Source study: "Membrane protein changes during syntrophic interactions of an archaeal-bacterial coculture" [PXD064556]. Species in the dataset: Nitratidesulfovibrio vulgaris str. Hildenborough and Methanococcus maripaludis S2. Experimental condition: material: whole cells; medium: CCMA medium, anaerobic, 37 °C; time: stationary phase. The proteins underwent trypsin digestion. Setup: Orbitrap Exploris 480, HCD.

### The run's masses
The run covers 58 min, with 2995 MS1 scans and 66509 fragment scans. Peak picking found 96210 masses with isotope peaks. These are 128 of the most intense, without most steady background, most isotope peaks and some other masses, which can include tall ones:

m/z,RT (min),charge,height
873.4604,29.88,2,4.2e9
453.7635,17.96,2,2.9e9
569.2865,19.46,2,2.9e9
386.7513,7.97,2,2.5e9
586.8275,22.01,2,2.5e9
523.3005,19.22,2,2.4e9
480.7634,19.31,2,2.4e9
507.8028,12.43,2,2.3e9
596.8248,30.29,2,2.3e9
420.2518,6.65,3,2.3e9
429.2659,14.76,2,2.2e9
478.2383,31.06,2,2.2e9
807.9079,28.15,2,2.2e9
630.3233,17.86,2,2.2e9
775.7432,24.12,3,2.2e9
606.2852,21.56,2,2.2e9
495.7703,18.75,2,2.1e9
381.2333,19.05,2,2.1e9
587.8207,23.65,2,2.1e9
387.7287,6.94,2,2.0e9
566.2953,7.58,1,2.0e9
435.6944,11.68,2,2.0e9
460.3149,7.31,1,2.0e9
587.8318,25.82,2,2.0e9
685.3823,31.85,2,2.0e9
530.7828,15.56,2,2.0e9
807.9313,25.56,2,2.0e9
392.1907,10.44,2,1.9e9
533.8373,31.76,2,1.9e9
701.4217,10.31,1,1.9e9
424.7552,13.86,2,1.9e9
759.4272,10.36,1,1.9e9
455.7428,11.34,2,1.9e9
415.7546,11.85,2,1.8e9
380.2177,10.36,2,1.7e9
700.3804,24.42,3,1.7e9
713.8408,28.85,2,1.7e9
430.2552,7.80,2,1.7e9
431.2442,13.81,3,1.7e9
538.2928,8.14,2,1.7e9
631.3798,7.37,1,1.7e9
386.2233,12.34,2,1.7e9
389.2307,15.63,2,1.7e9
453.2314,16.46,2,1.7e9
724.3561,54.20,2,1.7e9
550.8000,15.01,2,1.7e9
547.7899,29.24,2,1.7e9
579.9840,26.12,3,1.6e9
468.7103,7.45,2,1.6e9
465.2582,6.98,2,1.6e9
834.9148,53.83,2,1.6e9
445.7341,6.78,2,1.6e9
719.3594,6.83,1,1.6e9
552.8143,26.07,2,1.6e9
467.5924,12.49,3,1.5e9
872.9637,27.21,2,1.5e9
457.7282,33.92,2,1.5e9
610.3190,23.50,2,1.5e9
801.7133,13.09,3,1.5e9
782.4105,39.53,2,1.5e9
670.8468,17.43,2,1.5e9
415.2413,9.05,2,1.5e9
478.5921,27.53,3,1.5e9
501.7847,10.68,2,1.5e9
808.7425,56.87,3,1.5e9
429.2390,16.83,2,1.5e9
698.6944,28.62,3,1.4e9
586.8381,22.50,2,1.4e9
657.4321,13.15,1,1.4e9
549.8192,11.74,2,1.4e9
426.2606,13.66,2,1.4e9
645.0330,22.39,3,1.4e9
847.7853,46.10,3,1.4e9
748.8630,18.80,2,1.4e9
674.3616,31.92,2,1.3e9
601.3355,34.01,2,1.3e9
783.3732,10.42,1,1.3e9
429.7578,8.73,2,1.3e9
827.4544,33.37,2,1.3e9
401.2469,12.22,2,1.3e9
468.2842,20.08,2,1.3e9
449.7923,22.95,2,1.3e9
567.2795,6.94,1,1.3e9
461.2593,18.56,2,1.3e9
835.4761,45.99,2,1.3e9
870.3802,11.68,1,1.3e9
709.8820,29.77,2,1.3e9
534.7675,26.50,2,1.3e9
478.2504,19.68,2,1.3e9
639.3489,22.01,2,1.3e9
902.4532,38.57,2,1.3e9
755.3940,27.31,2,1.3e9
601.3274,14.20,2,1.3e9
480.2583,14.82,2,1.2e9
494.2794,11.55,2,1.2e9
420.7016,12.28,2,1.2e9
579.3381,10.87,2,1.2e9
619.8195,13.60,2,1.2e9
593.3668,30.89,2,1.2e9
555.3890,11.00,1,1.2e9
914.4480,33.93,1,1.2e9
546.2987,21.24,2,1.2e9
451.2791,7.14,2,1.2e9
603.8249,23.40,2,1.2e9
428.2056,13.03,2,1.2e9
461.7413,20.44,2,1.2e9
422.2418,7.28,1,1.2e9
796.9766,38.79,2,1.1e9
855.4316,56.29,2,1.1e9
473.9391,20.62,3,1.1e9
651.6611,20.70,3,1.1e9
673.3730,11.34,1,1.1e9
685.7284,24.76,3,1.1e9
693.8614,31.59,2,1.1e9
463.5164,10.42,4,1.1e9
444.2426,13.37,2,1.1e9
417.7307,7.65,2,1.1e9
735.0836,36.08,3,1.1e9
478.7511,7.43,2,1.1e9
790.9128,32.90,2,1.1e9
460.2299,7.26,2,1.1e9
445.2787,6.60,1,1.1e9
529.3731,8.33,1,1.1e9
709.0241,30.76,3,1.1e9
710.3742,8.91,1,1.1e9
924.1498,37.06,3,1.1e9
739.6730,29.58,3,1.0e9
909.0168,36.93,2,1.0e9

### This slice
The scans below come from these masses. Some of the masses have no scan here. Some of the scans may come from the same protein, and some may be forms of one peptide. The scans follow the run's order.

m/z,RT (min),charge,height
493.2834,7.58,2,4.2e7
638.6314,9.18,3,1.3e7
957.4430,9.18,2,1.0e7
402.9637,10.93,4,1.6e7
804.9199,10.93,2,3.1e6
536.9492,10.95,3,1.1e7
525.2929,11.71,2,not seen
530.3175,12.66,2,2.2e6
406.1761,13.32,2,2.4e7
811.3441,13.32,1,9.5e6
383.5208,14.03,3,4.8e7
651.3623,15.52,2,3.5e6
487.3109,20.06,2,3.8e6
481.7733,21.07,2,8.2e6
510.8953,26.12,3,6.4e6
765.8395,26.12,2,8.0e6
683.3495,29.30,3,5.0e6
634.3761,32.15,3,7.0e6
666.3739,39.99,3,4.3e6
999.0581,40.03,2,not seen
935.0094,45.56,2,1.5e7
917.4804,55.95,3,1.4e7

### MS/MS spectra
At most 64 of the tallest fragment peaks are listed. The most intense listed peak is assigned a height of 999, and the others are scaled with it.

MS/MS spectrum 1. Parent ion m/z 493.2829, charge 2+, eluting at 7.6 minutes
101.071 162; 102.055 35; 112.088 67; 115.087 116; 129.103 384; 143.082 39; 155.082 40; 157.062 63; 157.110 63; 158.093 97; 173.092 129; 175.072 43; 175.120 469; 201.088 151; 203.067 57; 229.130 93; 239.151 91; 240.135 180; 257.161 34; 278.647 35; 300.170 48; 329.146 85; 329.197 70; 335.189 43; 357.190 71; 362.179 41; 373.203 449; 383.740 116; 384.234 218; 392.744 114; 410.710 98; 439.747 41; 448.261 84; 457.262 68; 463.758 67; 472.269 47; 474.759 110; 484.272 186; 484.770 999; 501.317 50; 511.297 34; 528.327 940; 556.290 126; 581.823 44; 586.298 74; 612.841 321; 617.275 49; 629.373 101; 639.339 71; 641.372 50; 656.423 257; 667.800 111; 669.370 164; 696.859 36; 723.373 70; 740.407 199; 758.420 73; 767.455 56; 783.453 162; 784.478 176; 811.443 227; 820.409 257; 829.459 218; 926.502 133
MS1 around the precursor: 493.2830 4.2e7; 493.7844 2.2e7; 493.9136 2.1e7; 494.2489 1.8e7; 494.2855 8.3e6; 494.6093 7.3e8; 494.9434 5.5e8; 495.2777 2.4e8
Putative IDs:
1. RAEQALAAR (99%)
Labelled peaks:
ion	m/z
Imm-Q	101.071
Imm-E	102.055
Imm-R-NH3	112.088
y1-H2O	157.110
y1-NH3	158.093
y1	175.120
y2-NH3	229.130
b5++	278.647
y3-NH3	300.170
int. AEQ	329.146
a3	329.197
b6++	335.189
b3	357.190
prec-H2O++	484.272
prec-NH3++	484.770
y5	501.317
b5	556.290
y6	629.373
a6	641.372
b6	669.370
b7-NH3	723.373
b7	740.407
y7	758.420
a8	783.453
b8	811.443
y8	829.459

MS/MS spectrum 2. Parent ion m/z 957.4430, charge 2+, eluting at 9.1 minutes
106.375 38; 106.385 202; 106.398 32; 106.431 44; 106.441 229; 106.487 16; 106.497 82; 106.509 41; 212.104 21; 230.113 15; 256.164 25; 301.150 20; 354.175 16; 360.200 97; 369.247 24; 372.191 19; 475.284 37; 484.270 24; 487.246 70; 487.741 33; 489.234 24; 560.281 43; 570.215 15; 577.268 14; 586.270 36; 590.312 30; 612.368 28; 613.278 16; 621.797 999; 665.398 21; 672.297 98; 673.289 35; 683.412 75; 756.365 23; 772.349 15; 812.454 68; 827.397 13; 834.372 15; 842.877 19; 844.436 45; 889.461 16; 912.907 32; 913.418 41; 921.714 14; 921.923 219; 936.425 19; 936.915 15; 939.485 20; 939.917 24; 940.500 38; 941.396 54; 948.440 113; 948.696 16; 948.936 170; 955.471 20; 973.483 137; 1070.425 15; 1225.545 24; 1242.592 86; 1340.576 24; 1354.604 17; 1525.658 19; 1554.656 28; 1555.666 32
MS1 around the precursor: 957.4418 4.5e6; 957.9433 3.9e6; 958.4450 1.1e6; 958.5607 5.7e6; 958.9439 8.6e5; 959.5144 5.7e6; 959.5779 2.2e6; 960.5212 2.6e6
Putative IDs:
1. ASAAAGQDGPDEAGRAEGGRA (99%)
Labelled peaks:
ion	m/z
b3-H2O	212.104
b3	230.113
b4	301.150
b5-H2O	354.175
y4	360.200
b5	372.191
y10++	487.246
y5	489.234
y6	560.281
y13-NH3++	613.278
y13++	621.797
b8	672.297
y8-NH3	756.365
y9-NH3	827.397
y18-NH3++	834.372
y18++	842.877
y9	844.436
b20++	912.907
y20-NH3++	913.418
y20++	921.923
b11	941.396
prec-H2O++	948.440
prec-NH3++	948.936
y10-H2O	955.471
y10	973.483
b12	1070.425
y13-NH3	1225.545
y13	1242.592
y14-NH3	1340.576
b15	1354.604
y16-NH3	1525.658
b17	1554.656
b17 iso1	1555.666

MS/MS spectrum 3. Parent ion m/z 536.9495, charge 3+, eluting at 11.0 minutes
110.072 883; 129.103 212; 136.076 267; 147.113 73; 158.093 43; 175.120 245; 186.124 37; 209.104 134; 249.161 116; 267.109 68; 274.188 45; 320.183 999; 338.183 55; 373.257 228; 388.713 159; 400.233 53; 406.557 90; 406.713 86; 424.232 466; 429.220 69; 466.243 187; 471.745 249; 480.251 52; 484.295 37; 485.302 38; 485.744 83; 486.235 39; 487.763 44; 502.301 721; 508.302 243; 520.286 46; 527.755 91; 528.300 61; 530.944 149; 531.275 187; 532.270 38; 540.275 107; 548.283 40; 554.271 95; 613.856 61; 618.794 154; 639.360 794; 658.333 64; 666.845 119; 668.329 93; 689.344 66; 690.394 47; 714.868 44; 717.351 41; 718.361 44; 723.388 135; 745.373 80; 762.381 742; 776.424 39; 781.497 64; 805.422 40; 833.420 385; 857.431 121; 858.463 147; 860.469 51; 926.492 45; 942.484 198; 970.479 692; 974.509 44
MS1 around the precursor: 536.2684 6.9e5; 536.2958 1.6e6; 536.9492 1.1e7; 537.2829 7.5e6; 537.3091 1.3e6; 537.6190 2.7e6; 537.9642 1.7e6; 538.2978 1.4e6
Putative IDs:
1. YLDRVDAHHEVVR (99%)
Labelled peaks:
ion	m/z
Imm-H	110.072
Imm-Y	136.076
y1-NH3	158.093
y1	175.120
int. AH	209.104
a2	249.161
int. HE	267.109
y2	274.188
y5++	320.183
y3	373.257
y6++	388.713
y10+++	406.557
y7++	424.232
y4-H2O	484.295
b8++	485.744
int. DRVD	486.235
y4	502.301
a4	520.286
prec-H2O+++	530.944
y9++	531.275
b4	548.283
b9++	554.271
b10++	618.794
y5	639.360
y11-NH3++	658.333
y11++	666.845
b11++	668.329
y12-NH3++	714.868
y12++	723.388
b6	762.381
y6	776.424
a7	805.422
b7	833.420
a8	942.484
b8	970.479

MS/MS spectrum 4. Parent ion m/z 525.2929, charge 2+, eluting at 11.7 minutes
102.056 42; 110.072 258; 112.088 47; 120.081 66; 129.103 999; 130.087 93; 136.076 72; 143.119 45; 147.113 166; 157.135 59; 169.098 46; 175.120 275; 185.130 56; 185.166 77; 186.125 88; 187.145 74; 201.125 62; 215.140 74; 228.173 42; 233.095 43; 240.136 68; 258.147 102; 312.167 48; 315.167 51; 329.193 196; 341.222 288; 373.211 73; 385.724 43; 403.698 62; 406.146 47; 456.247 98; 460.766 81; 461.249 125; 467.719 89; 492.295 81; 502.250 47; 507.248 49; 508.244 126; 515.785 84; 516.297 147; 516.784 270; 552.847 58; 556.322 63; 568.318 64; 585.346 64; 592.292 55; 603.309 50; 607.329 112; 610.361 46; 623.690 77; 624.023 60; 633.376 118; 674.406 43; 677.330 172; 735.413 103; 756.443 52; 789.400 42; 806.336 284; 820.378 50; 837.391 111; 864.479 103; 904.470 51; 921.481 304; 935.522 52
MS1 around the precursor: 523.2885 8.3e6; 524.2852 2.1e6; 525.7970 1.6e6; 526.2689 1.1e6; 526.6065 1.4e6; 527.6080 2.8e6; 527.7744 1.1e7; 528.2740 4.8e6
Putative IDs:
1. KGEKDLFGR (99%)
Labelled peaks:
ion	m/z
Imm-E	102.056
Imm-R-NH3	112.088
Imm-F	120.081
b2-NH3	169.098
y1	175.120
b2	186.125
b3	315.167
y8++	461.249
y4	492.295
prec-H2O++	516.297
prec-NH3++	516.784
y5	607.329
y6	735.413
y8-NH3	904.470
y8	921.481

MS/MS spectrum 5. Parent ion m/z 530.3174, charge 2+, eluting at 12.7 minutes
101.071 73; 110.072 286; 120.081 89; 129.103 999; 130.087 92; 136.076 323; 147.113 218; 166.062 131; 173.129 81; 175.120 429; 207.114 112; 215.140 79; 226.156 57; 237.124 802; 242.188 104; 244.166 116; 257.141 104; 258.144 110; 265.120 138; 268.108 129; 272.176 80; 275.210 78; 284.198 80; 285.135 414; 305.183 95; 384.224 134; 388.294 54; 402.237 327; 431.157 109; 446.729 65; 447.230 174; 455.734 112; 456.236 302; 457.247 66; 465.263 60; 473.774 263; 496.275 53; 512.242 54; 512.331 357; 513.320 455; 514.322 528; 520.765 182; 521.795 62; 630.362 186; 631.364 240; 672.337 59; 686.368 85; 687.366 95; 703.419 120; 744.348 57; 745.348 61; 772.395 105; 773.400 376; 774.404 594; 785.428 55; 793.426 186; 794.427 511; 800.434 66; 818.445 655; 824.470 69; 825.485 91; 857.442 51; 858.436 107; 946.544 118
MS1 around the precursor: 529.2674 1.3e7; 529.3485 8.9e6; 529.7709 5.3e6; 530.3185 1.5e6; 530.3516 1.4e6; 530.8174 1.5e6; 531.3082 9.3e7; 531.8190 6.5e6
Putative IDs:
1. LKDWELKK (99%)
Labelled peaks:
ion	m/z
y1-H2O	129.103
y1-NH3	130.087
y1	147.113
b2	242.188
y2	275.210
y3	388.294
y7-NH3++	465.263
y7++	473.774
b5	672.337
y5	703.419
b6	785.428
y6-H2O	800.434
y6	818.445
y7	946.544

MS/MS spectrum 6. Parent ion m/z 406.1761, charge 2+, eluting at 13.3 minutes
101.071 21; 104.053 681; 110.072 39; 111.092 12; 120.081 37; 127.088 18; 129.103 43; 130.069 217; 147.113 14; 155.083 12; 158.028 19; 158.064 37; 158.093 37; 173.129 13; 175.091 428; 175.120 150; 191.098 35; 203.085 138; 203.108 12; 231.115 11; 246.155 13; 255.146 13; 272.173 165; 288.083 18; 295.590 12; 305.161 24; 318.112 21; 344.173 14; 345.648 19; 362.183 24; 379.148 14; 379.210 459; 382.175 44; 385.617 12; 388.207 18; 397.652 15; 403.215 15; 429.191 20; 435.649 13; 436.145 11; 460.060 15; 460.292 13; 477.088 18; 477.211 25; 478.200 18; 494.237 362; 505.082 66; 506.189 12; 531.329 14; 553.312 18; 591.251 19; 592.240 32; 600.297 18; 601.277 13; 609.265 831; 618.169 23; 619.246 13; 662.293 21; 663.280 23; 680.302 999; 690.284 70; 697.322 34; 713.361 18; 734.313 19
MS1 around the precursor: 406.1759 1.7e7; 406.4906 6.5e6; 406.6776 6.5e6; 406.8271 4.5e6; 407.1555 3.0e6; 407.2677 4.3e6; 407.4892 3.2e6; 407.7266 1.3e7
Putative IDs:
1. MADDGFR (99%)
Labelled peaks:
ion	m/z
Imm-M	104.053
Imm-F	120.081
y1-NH3	158.093
a2	175.091
y1	175.120
b2	203.085
int. DDG	288.083
y2-NH3	305.161
b3	318.112
y3-NH3	362.183
y3	379.210
y4-NH3	477.211
y4	494.237
y5-H2O	591.251
y5-NH3	592.240
y5	609.265
y6-H2O	662.293
y6-NH3	663.280
y6	680.302

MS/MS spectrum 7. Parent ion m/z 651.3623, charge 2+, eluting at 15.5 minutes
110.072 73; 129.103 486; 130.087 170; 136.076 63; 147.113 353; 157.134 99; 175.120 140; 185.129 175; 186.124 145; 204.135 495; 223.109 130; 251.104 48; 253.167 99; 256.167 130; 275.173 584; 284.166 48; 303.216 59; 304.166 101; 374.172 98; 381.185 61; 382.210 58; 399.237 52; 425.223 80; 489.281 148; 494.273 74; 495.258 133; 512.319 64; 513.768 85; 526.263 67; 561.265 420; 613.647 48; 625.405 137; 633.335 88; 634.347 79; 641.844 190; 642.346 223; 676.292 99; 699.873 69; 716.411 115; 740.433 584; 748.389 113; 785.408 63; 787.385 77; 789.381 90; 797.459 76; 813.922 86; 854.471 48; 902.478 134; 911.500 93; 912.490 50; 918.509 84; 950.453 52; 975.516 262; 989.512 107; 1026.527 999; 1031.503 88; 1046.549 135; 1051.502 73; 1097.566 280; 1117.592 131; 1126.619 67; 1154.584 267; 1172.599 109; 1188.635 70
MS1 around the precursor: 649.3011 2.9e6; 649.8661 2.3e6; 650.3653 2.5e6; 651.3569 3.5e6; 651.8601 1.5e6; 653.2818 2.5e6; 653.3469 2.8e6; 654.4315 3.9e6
Putative IDs:
1. IAAAGGLNSETAVK (99%)
Labelled peaks:
ion	m/z
y1-H2O	129.103
y1-NH3	130.087
y1	147.113
a2	157.134
b2	185.129
b3	256.167
y6	634.347
y7	748.389
y10	975.516
y11	1046.549
y12	1117.592
y13	1188.635
Likely co-fragmented peptide: LRELLDGGGDAGK/2 at m/z 650.85, with y2 204.135, y3 275.173, b3 399.237, b4 512.319, y7 561.265, b5 625.405, y8 676.292, b6 740.433, y9 789.381, b7 797.459, b9 911.500, b10 1026.527, y11 1031.503, b11 1097.566, b12 1154.584

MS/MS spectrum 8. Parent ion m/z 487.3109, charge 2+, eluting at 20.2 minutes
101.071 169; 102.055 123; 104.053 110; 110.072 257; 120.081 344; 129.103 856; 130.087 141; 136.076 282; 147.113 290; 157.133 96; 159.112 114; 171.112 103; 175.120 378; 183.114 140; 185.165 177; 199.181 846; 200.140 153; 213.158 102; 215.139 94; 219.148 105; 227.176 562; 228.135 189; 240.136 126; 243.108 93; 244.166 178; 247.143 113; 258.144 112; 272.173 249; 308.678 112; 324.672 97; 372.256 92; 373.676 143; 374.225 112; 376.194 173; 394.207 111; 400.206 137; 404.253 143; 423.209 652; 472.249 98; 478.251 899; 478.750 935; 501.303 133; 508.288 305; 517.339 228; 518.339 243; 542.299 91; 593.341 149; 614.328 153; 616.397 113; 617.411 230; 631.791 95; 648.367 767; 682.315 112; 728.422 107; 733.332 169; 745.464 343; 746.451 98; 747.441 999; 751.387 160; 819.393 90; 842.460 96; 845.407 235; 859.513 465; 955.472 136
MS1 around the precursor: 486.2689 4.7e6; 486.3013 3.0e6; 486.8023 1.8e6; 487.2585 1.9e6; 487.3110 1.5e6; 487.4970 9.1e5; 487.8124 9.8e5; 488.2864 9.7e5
Putative IDs:
1. LLVFEKPK (99%)
Labelled peaks:
ion	m/z
Imm-E	102.055
Imm-F	120.081
y1-H2O	129.103
y1-NH3	130.087
y1	147.113
a2	199.181
b2	227.176
y2	244.166
y3	372.256
y6++	374.225
y4	501.303
y5	648.367
y6	747.441

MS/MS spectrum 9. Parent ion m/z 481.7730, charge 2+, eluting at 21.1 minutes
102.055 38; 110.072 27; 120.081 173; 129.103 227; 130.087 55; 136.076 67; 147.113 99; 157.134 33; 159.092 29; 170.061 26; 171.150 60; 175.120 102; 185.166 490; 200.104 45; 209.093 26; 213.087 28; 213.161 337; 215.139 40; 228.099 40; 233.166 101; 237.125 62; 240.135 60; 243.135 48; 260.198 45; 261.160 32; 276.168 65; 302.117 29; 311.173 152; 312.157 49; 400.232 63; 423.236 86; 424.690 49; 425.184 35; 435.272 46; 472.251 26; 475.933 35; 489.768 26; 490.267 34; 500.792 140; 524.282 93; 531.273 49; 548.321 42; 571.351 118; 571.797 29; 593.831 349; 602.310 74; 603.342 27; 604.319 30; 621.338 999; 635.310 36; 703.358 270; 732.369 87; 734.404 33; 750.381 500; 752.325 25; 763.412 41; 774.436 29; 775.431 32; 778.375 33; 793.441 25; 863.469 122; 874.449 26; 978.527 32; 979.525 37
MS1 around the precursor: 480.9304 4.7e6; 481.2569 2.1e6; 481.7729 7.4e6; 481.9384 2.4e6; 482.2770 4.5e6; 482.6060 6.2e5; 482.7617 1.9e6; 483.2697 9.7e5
Putative IDs:
1. VLEPTFTR (99%)
Labelled peaks:
ion	m/z
Imm-E	102.055
Imm-F	120.081
y1	175.120
a2	185.166
b2	213.161
int. LE-CO	215.139
int. LE	243.135
y2	276.168
y5++	311.173
y3	423.236
y4	524.282
y5	621.338
y6-H2O	732.369
y6	750.381
y7	863.469

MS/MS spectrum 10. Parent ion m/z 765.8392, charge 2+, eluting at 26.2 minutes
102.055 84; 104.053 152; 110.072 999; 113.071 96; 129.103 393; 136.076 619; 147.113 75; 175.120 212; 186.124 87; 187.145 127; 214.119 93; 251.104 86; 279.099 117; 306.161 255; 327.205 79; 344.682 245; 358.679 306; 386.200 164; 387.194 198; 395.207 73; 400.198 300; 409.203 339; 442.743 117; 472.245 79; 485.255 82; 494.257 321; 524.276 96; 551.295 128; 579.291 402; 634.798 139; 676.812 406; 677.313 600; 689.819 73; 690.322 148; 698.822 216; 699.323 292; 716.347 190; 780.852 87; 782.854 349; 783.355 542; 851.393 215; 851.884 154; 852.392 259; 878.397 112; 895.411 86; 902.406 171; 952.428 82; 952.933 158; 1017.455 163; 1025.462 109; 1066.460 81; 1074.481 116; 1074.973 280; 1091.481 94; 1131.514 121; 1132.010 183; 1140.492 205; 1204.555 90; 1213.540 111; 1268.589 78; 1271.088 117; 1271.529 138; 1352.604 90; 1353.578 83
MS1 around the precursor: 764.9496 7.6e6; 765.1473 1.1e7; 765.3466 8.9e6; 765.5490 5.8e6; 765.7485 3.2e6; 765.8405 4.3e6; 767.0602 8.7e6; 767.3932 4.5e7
Putative IDs:
1. MMKDFGMDAEDLK (90%)
Labelled peaks:
ion	m/z
Imm-E	102.055
Imm-M	104.053
y1-H2O	129.103
y1	147.113
y11++	634.798
y8	878.397
y9	1025.462
y10	1140.492
y11	1268.589

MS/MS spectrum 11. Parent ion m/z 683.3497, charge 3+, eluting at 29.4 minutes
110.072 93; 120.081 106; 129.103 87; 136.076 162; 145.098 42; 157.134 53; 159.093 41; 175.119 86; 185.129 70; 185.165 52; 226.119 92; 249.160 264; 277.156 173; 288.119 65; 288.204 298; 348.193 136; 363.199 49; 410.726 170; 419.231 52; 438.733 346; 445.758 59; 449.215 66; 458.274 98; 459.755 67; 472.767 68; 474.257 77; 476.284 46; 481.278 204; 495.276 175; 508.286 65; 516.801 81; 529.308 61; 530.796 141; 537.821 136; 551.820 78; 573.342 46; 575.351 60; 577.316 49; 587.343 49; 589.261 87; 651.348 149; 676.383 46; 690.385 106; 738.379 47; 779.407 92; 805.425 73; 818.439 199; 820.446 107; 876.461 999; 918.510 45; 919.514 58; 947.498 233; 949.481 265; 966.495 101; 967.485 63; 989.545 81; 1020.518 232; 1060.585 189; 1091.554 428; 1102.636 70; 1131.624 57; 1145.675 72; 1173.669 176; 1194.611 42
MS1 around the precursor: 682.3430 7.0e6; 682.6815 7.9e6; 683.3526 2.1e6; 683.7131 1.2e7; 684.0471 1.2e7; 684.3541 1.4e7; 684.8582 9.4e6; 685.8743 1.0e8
Putative IDs: unassigned

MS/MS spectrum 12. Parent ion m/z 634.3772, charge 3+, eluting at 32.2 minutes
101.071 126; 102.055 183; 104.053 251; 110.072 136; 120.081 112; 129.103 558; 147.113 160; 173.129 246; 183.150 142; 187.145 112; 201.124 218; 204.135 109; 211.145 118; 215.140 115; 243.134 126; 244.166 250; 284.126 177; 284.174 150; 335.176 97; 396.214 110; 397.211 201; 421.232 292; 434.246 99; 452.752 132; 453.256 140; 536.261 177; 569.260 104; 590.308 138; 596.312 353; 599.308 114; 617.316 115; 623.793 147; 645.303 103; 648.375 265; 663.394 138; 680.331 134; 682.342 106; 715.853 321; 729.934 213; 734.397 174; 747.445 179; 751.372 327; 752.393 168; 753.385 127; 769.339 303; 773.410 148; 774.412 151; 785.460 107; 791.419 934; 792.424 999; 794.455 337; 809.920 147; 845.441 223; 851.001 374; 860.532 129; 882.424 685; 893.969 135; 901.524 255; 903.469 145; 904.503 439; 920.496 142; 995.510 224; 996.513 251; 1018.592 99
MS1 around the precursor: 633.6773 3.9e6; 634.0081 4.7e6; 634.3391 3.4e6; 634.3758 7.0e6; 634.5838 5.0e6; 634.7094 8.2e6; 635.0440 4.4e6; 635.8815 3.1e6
Against scan 8, the neutral mass is about 927.50 Da heavier. Recurring here: that scan's y1, y2, y5 and y6.
Putative IDs:
1. VTIELEDKLLVFEKPK (99%)
Labelled peaks:
ion	m/z
Imm-E	102.055
Imm-F	120.081
y1-H2O	129.103
y1	147.113
a2	173.129
b2	201.124
y2	244.166
y5	648.375
y12++	729.934
y6	747.445
y13-H2O++	785.460
y13++	794.455
y14++	851.001
y7	860.532
y15++	901.524

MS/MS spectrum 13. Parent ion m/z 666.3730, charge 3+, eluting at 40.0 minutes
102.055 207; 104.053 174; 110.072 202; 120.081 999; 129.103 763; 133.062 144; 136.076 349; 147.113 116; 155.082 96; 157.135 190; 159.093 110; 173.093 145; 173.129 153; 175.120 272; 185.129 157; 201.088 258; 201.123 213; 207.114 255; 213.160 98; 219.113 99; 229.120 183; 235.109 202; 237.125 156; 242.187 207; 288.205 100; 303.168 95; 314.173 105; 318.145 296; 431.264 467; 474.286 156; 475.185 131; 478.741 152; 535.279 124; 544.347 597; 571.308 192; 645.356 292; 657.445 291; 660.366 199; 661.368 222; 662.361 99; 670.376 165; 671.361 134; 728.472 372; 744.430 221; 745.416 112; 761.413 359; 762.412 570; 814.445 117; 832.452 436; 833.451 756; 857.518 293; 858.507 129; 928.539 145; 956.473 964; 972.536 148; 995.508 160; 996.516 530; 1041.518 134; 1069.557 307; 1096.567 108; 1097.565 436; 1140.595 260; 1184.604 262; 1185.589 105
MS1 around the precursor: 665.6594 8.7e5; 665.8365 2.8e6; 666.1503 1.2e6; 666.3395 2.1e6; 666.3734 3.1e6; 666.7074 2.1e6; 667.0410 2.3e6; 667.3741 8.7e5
Putative IDs:
1. KALEEVNGDLAEAILKLGN (99%)
Labelled peaks:
ion	m/z
Imm-E	102.055
y1	133.062
y3	303.168
int. ALE	314.173
y4	431.264
b9++	478.741
b10++	535.279
y5	544.347
b5	571.308
prec-H2O+++	660.366
b6	670.376
y7	728.472
y8	857.518
y9	928.539
b9	956.473
b10	1069.557
b11	1140.595
Likely co-fragmented peptide: FSTYATWWIR/2 at m/z 665.84, with y1 175.120, b2 235.109, y2 288.205, y3 474.286, y5 761.413, y6 832.452, y7 995.508, y8 1096.567

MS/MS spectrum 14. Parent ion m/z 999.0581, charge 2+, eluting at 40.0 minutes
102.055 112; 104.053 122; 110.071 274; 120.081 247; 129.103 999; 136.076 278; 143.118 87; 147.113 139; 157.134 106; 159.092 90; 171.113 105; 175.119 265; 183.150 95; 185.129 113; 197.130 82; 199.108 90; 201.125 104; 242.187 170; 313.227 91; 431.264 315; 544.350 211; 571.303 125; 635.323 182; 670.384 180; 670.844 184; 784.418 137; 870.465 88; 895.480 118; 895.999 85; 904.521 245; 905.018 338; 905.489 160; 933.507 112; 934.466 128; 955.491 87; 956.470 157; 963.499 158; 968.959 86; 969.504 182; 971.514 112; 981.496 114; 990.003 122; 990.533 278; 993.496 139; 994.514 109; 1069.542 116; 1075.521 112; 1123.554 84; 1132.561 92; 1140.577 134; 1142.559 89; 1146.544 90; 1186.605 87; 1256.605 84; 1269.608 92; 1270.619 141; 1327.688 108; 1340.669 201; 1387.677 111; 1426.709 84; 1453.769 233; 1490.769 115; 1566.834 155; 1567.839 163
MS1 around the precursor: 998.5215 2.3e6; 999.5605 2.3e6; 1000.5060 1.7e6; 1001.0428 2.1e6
The same neutral mass as scan 13, at another charge and at about the same time. Shared peaks include that scan's b5, b6, b9, b10, b11, y4 and y5.
Putative IDs:
1. KALEEVNGDLAEAILKLGN (99%)
Labelled peaks:
ion	m/z
Imm-E	102.055
b3	313.227
y4	431.264
y5	544.350
b5	571.303
b12++	635.323
b6	670.384
b13++	670.844
b7	784.418
b17-NH3++	895.999
b17++	904.521
b17++ iso1	905.018
b9	956.470
prec-NH3++	990.533
b10	1069.542
b11-NH3	1123.554
b11	1140.577
b12	1269.608
b12 iso1	1270.619
b13	1340.669
b14	1453.769
b15	1566.834
b15 iso1	1567.839

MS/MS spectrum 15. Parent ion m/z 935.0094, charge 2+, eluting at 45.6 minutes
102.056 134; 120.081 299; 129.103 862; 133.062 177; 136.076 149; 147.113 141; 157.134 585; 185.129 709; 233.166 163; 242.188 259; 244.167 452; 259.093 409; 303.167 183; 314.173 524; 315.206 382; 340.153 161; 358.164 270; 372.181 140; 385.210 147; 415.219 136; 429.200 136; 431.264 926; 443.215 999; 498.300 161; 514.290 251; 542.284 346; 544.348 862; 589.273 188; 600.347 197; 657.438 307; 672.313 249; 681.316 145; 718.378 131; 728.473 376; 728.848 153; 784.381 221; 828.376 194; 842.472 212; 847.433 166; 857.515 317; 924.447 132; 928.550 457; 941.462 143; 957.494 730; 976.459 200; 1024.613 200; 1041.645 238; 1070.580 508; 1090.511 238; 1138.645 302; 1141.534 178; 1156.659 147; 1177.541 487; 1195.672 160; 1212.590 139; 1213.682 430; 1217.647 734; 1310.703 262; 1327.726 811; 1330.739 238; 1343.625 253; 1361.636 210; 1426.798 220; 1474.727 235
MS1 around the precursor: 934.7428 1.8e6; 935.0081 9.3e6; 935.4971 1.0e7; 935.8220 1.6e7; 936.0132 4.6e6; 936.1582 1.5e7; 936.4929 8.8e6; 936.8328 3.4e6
Compared with scan 13, the neutral mass is about 128.09 Da lighter. The peaks in common include that scan's y1, y3, y4, y5, y7, y8 and y9. Moved by the same mass: scan 13's b5 to 443.215 (b4 here), b6 to 542.284 (b5 here), b9 to 828.376 (b8 here), b10 to 941.462 (b9 here).
Putative IDs:
1. ALEEVNGDLAEAILKLGN (99%)
Labelled peaks:
ion	m/z
Imm-E	102.056
y1	133.062
a2	157.134
b2	185.129
int. EE	259.093
y3	303.167
b3	314.173
int. EEV-H2O	340.153
int. EEV	358.164
int. LEE	372.181
int. LAEA	385.210
a4	415.219
int. DLAE	429.200
y4	431.264
b4	443.215
a5	514.290
b5	542.284
y5	544.348
y6	657.438
y7	728.473
b8	828.376
y8	857.515
y9	928.550
b9	941.462
y10-NH3	1024.613
y11-H2O	1138.645
b11	1141.534
y11	1156.659
y12-H2O	1195.672
b12	1212.590
y12	1213.682
y13-NH3	1310.703
y13	1327.726
y14	1426.798
Likely co-fragmented peptide: KIFEEAEENSPSIIFIDEIDAVAPK/3 at m/z 935.49, with y1 147.113, b2 242.188, y2 244.167, y3 315.206, b6 718.378, y9 957.494, y10 1070.580, b9 1090.511, b10 1177.541, y11 1217.647, y12 1330.739, b12 1361.636

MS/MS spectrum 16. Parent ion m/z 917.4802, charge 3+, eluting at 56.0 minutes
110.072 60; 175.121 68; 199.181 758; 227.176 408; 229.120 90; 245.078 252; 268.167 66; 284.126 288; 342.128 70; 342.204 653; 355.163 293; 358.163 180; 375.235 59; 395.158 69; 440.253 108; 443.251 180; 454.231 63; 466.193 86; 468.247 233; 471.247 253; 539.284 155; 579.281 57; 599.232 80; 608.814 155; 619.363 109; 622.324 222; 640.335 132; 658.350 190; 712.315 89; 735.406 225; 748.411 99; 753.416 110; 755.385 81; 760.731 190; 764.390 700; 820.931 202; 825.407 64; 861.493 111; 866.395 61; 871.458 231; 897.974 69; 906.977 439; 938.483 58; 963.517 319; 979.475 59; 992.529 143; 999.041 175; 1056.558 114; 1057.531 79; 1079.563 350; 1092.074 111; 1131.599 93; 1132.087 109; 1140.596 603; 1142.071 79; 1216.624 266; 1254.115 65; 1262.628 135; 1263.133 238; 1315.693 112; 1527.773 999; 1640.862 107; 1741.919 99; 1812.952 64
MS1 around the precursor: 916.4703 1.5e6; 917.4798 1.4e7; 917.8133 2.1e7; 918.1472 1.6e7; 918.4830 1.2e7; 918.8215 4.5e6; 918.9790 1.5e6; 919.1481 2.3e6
Putative IDs:
1. LLDEPADALATLPDVHSMLEMLVTR (99%)
Labelled peaks:
ion	m/z
Imm-H	110.072
y1	175.121
a2	199.181
b2	227.176
int. LD	229.120
int. DE	245.078
int. PAD	284.126
int. DEP	342.128
b3	342.204
int. PADA	355.163
int. LDE	358.163
y3	375.235
a4	443.251
int. PADAL	468.247
b4	471.247
int. PADALA	539.284
y10++	608.814
y5	619.363
y11++	658.350
y6	748.411
y13-H2O++	755.385
y13++	764.390
y14++	820.931
b8	825.407
y7	861.493
y15++	871.458
y16-H2O++	897.974
y16++	906.977
b9	938.483
y17++	963.517
y8	992.529
y18++	999.041
y19++	1056.558
b20-H2O++	1057.531
y9	1079.563
y20++	1092.074
y21-H2O++	1131.599
y21-NH3++	1132.087
y21++	1140.596
y10	1216.624
y23-NH3++	1254.115
y23++	1262.628
y23++ iso1	1263.133
y11	1315.693
y13	1527.773
y14	1640.862
y15	1741.919
y16	1812.952

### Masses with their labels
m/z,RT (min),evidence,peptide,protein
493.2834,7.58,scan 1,RAEQALAAR,hdrB
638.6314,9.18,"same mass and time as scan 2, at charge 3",ASAAAGQDGPDEAGRAEGGRA,hdrB
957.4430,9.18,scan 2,ASAAAGQDGPDEAGRAEGGRA,hdrB
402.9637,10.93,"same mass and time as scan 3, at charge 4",YLDRVDAHHEVVR,GTP cyclohydrolase 1 type 2 homolog (Q72C28)
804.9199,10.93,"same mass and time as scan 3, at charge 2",YLDRVDAHHEVVR,GTP cyclohydrolase 1 type 2 homolog (Q72C28)
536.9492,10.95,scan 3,YLDRVDAHHEVVR,GTP cyclohydrolase 1 type 2 homolog (Q72C28)
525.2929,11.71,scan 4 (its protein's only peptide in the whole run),KGEKDLFGR,cofE (rests on one peptide)
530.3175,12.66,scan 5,LKDWELKK,Orotidine 5'-phosphate decarboxylase (Q6LXS8)
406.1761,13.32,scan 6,MADDGFR,hdrB
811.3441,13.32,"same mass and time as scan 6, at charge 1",MADDGFR,hdrB
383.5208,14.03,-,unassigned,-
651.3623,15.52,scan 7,IAAAGGLNSETAVK,Orotidine 5'-phosphate decarboxylase (Q6LXS8)
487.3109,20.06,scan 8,LLVFEKPK,nac
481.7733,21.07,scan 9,VLEPTFTR,GTP cyclohydrolase 1 type 2 homolog (Q72C28)
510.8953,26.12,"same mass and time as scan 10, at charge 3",MMKDFGMDAEDLK,nac
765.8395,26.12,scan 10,MMKDFGMDAEDLK,nac
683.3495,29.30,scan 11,unassigned,-
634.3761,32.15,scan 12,VTIELEDKLLVFEKPK,nac
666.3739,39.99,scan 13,KALEEVNGDLAEAILKLGN,nac
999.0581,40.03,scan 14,KALEEVNGDLAEAILKLGN,nac
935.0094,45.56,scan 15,ALEEVNGDLAEAILKLGN,nac
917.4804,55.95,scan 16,LLDEPADALATLPDVHSMLEMLVTR,hdrB

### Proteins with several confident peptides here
- Scans 1, 2, 6 and 16: 4 peptides of Heterodisulfide reductase, B subunit (hdrB, Q729E8, Nitratidesulfovibrio vulgaris). These scans cover residues 92-98, 104-128, 288-296 and 314-334 of its 334 residues.
- Scans 3 and 9: 2 peptides of GTP cyclohydrolase 1 type 2 homolog (DVU_1456, Q72C28, Nitratidesulfovibrio vulgaris). These scans cover residues 73-85 and 123-130 of its 336 residues.
- Scans 5 and 7: 2 peptides of Orotidine 5'-phosphate decarboxylase (MMP1270, Q6LXS8, Methanococcus maripaludis). These scans cover residues 170-183 and 431-438 of its 438 residues.
- Scans 8, 10, 12, 13, 14 and 15: 5 peptides of Nascent polypeptide-associated complex protein (nac, Q6M0I0, Methanococcus maripaludis). These scans cover residues 19-31, 35-50 and 108-126 of its 126 residues.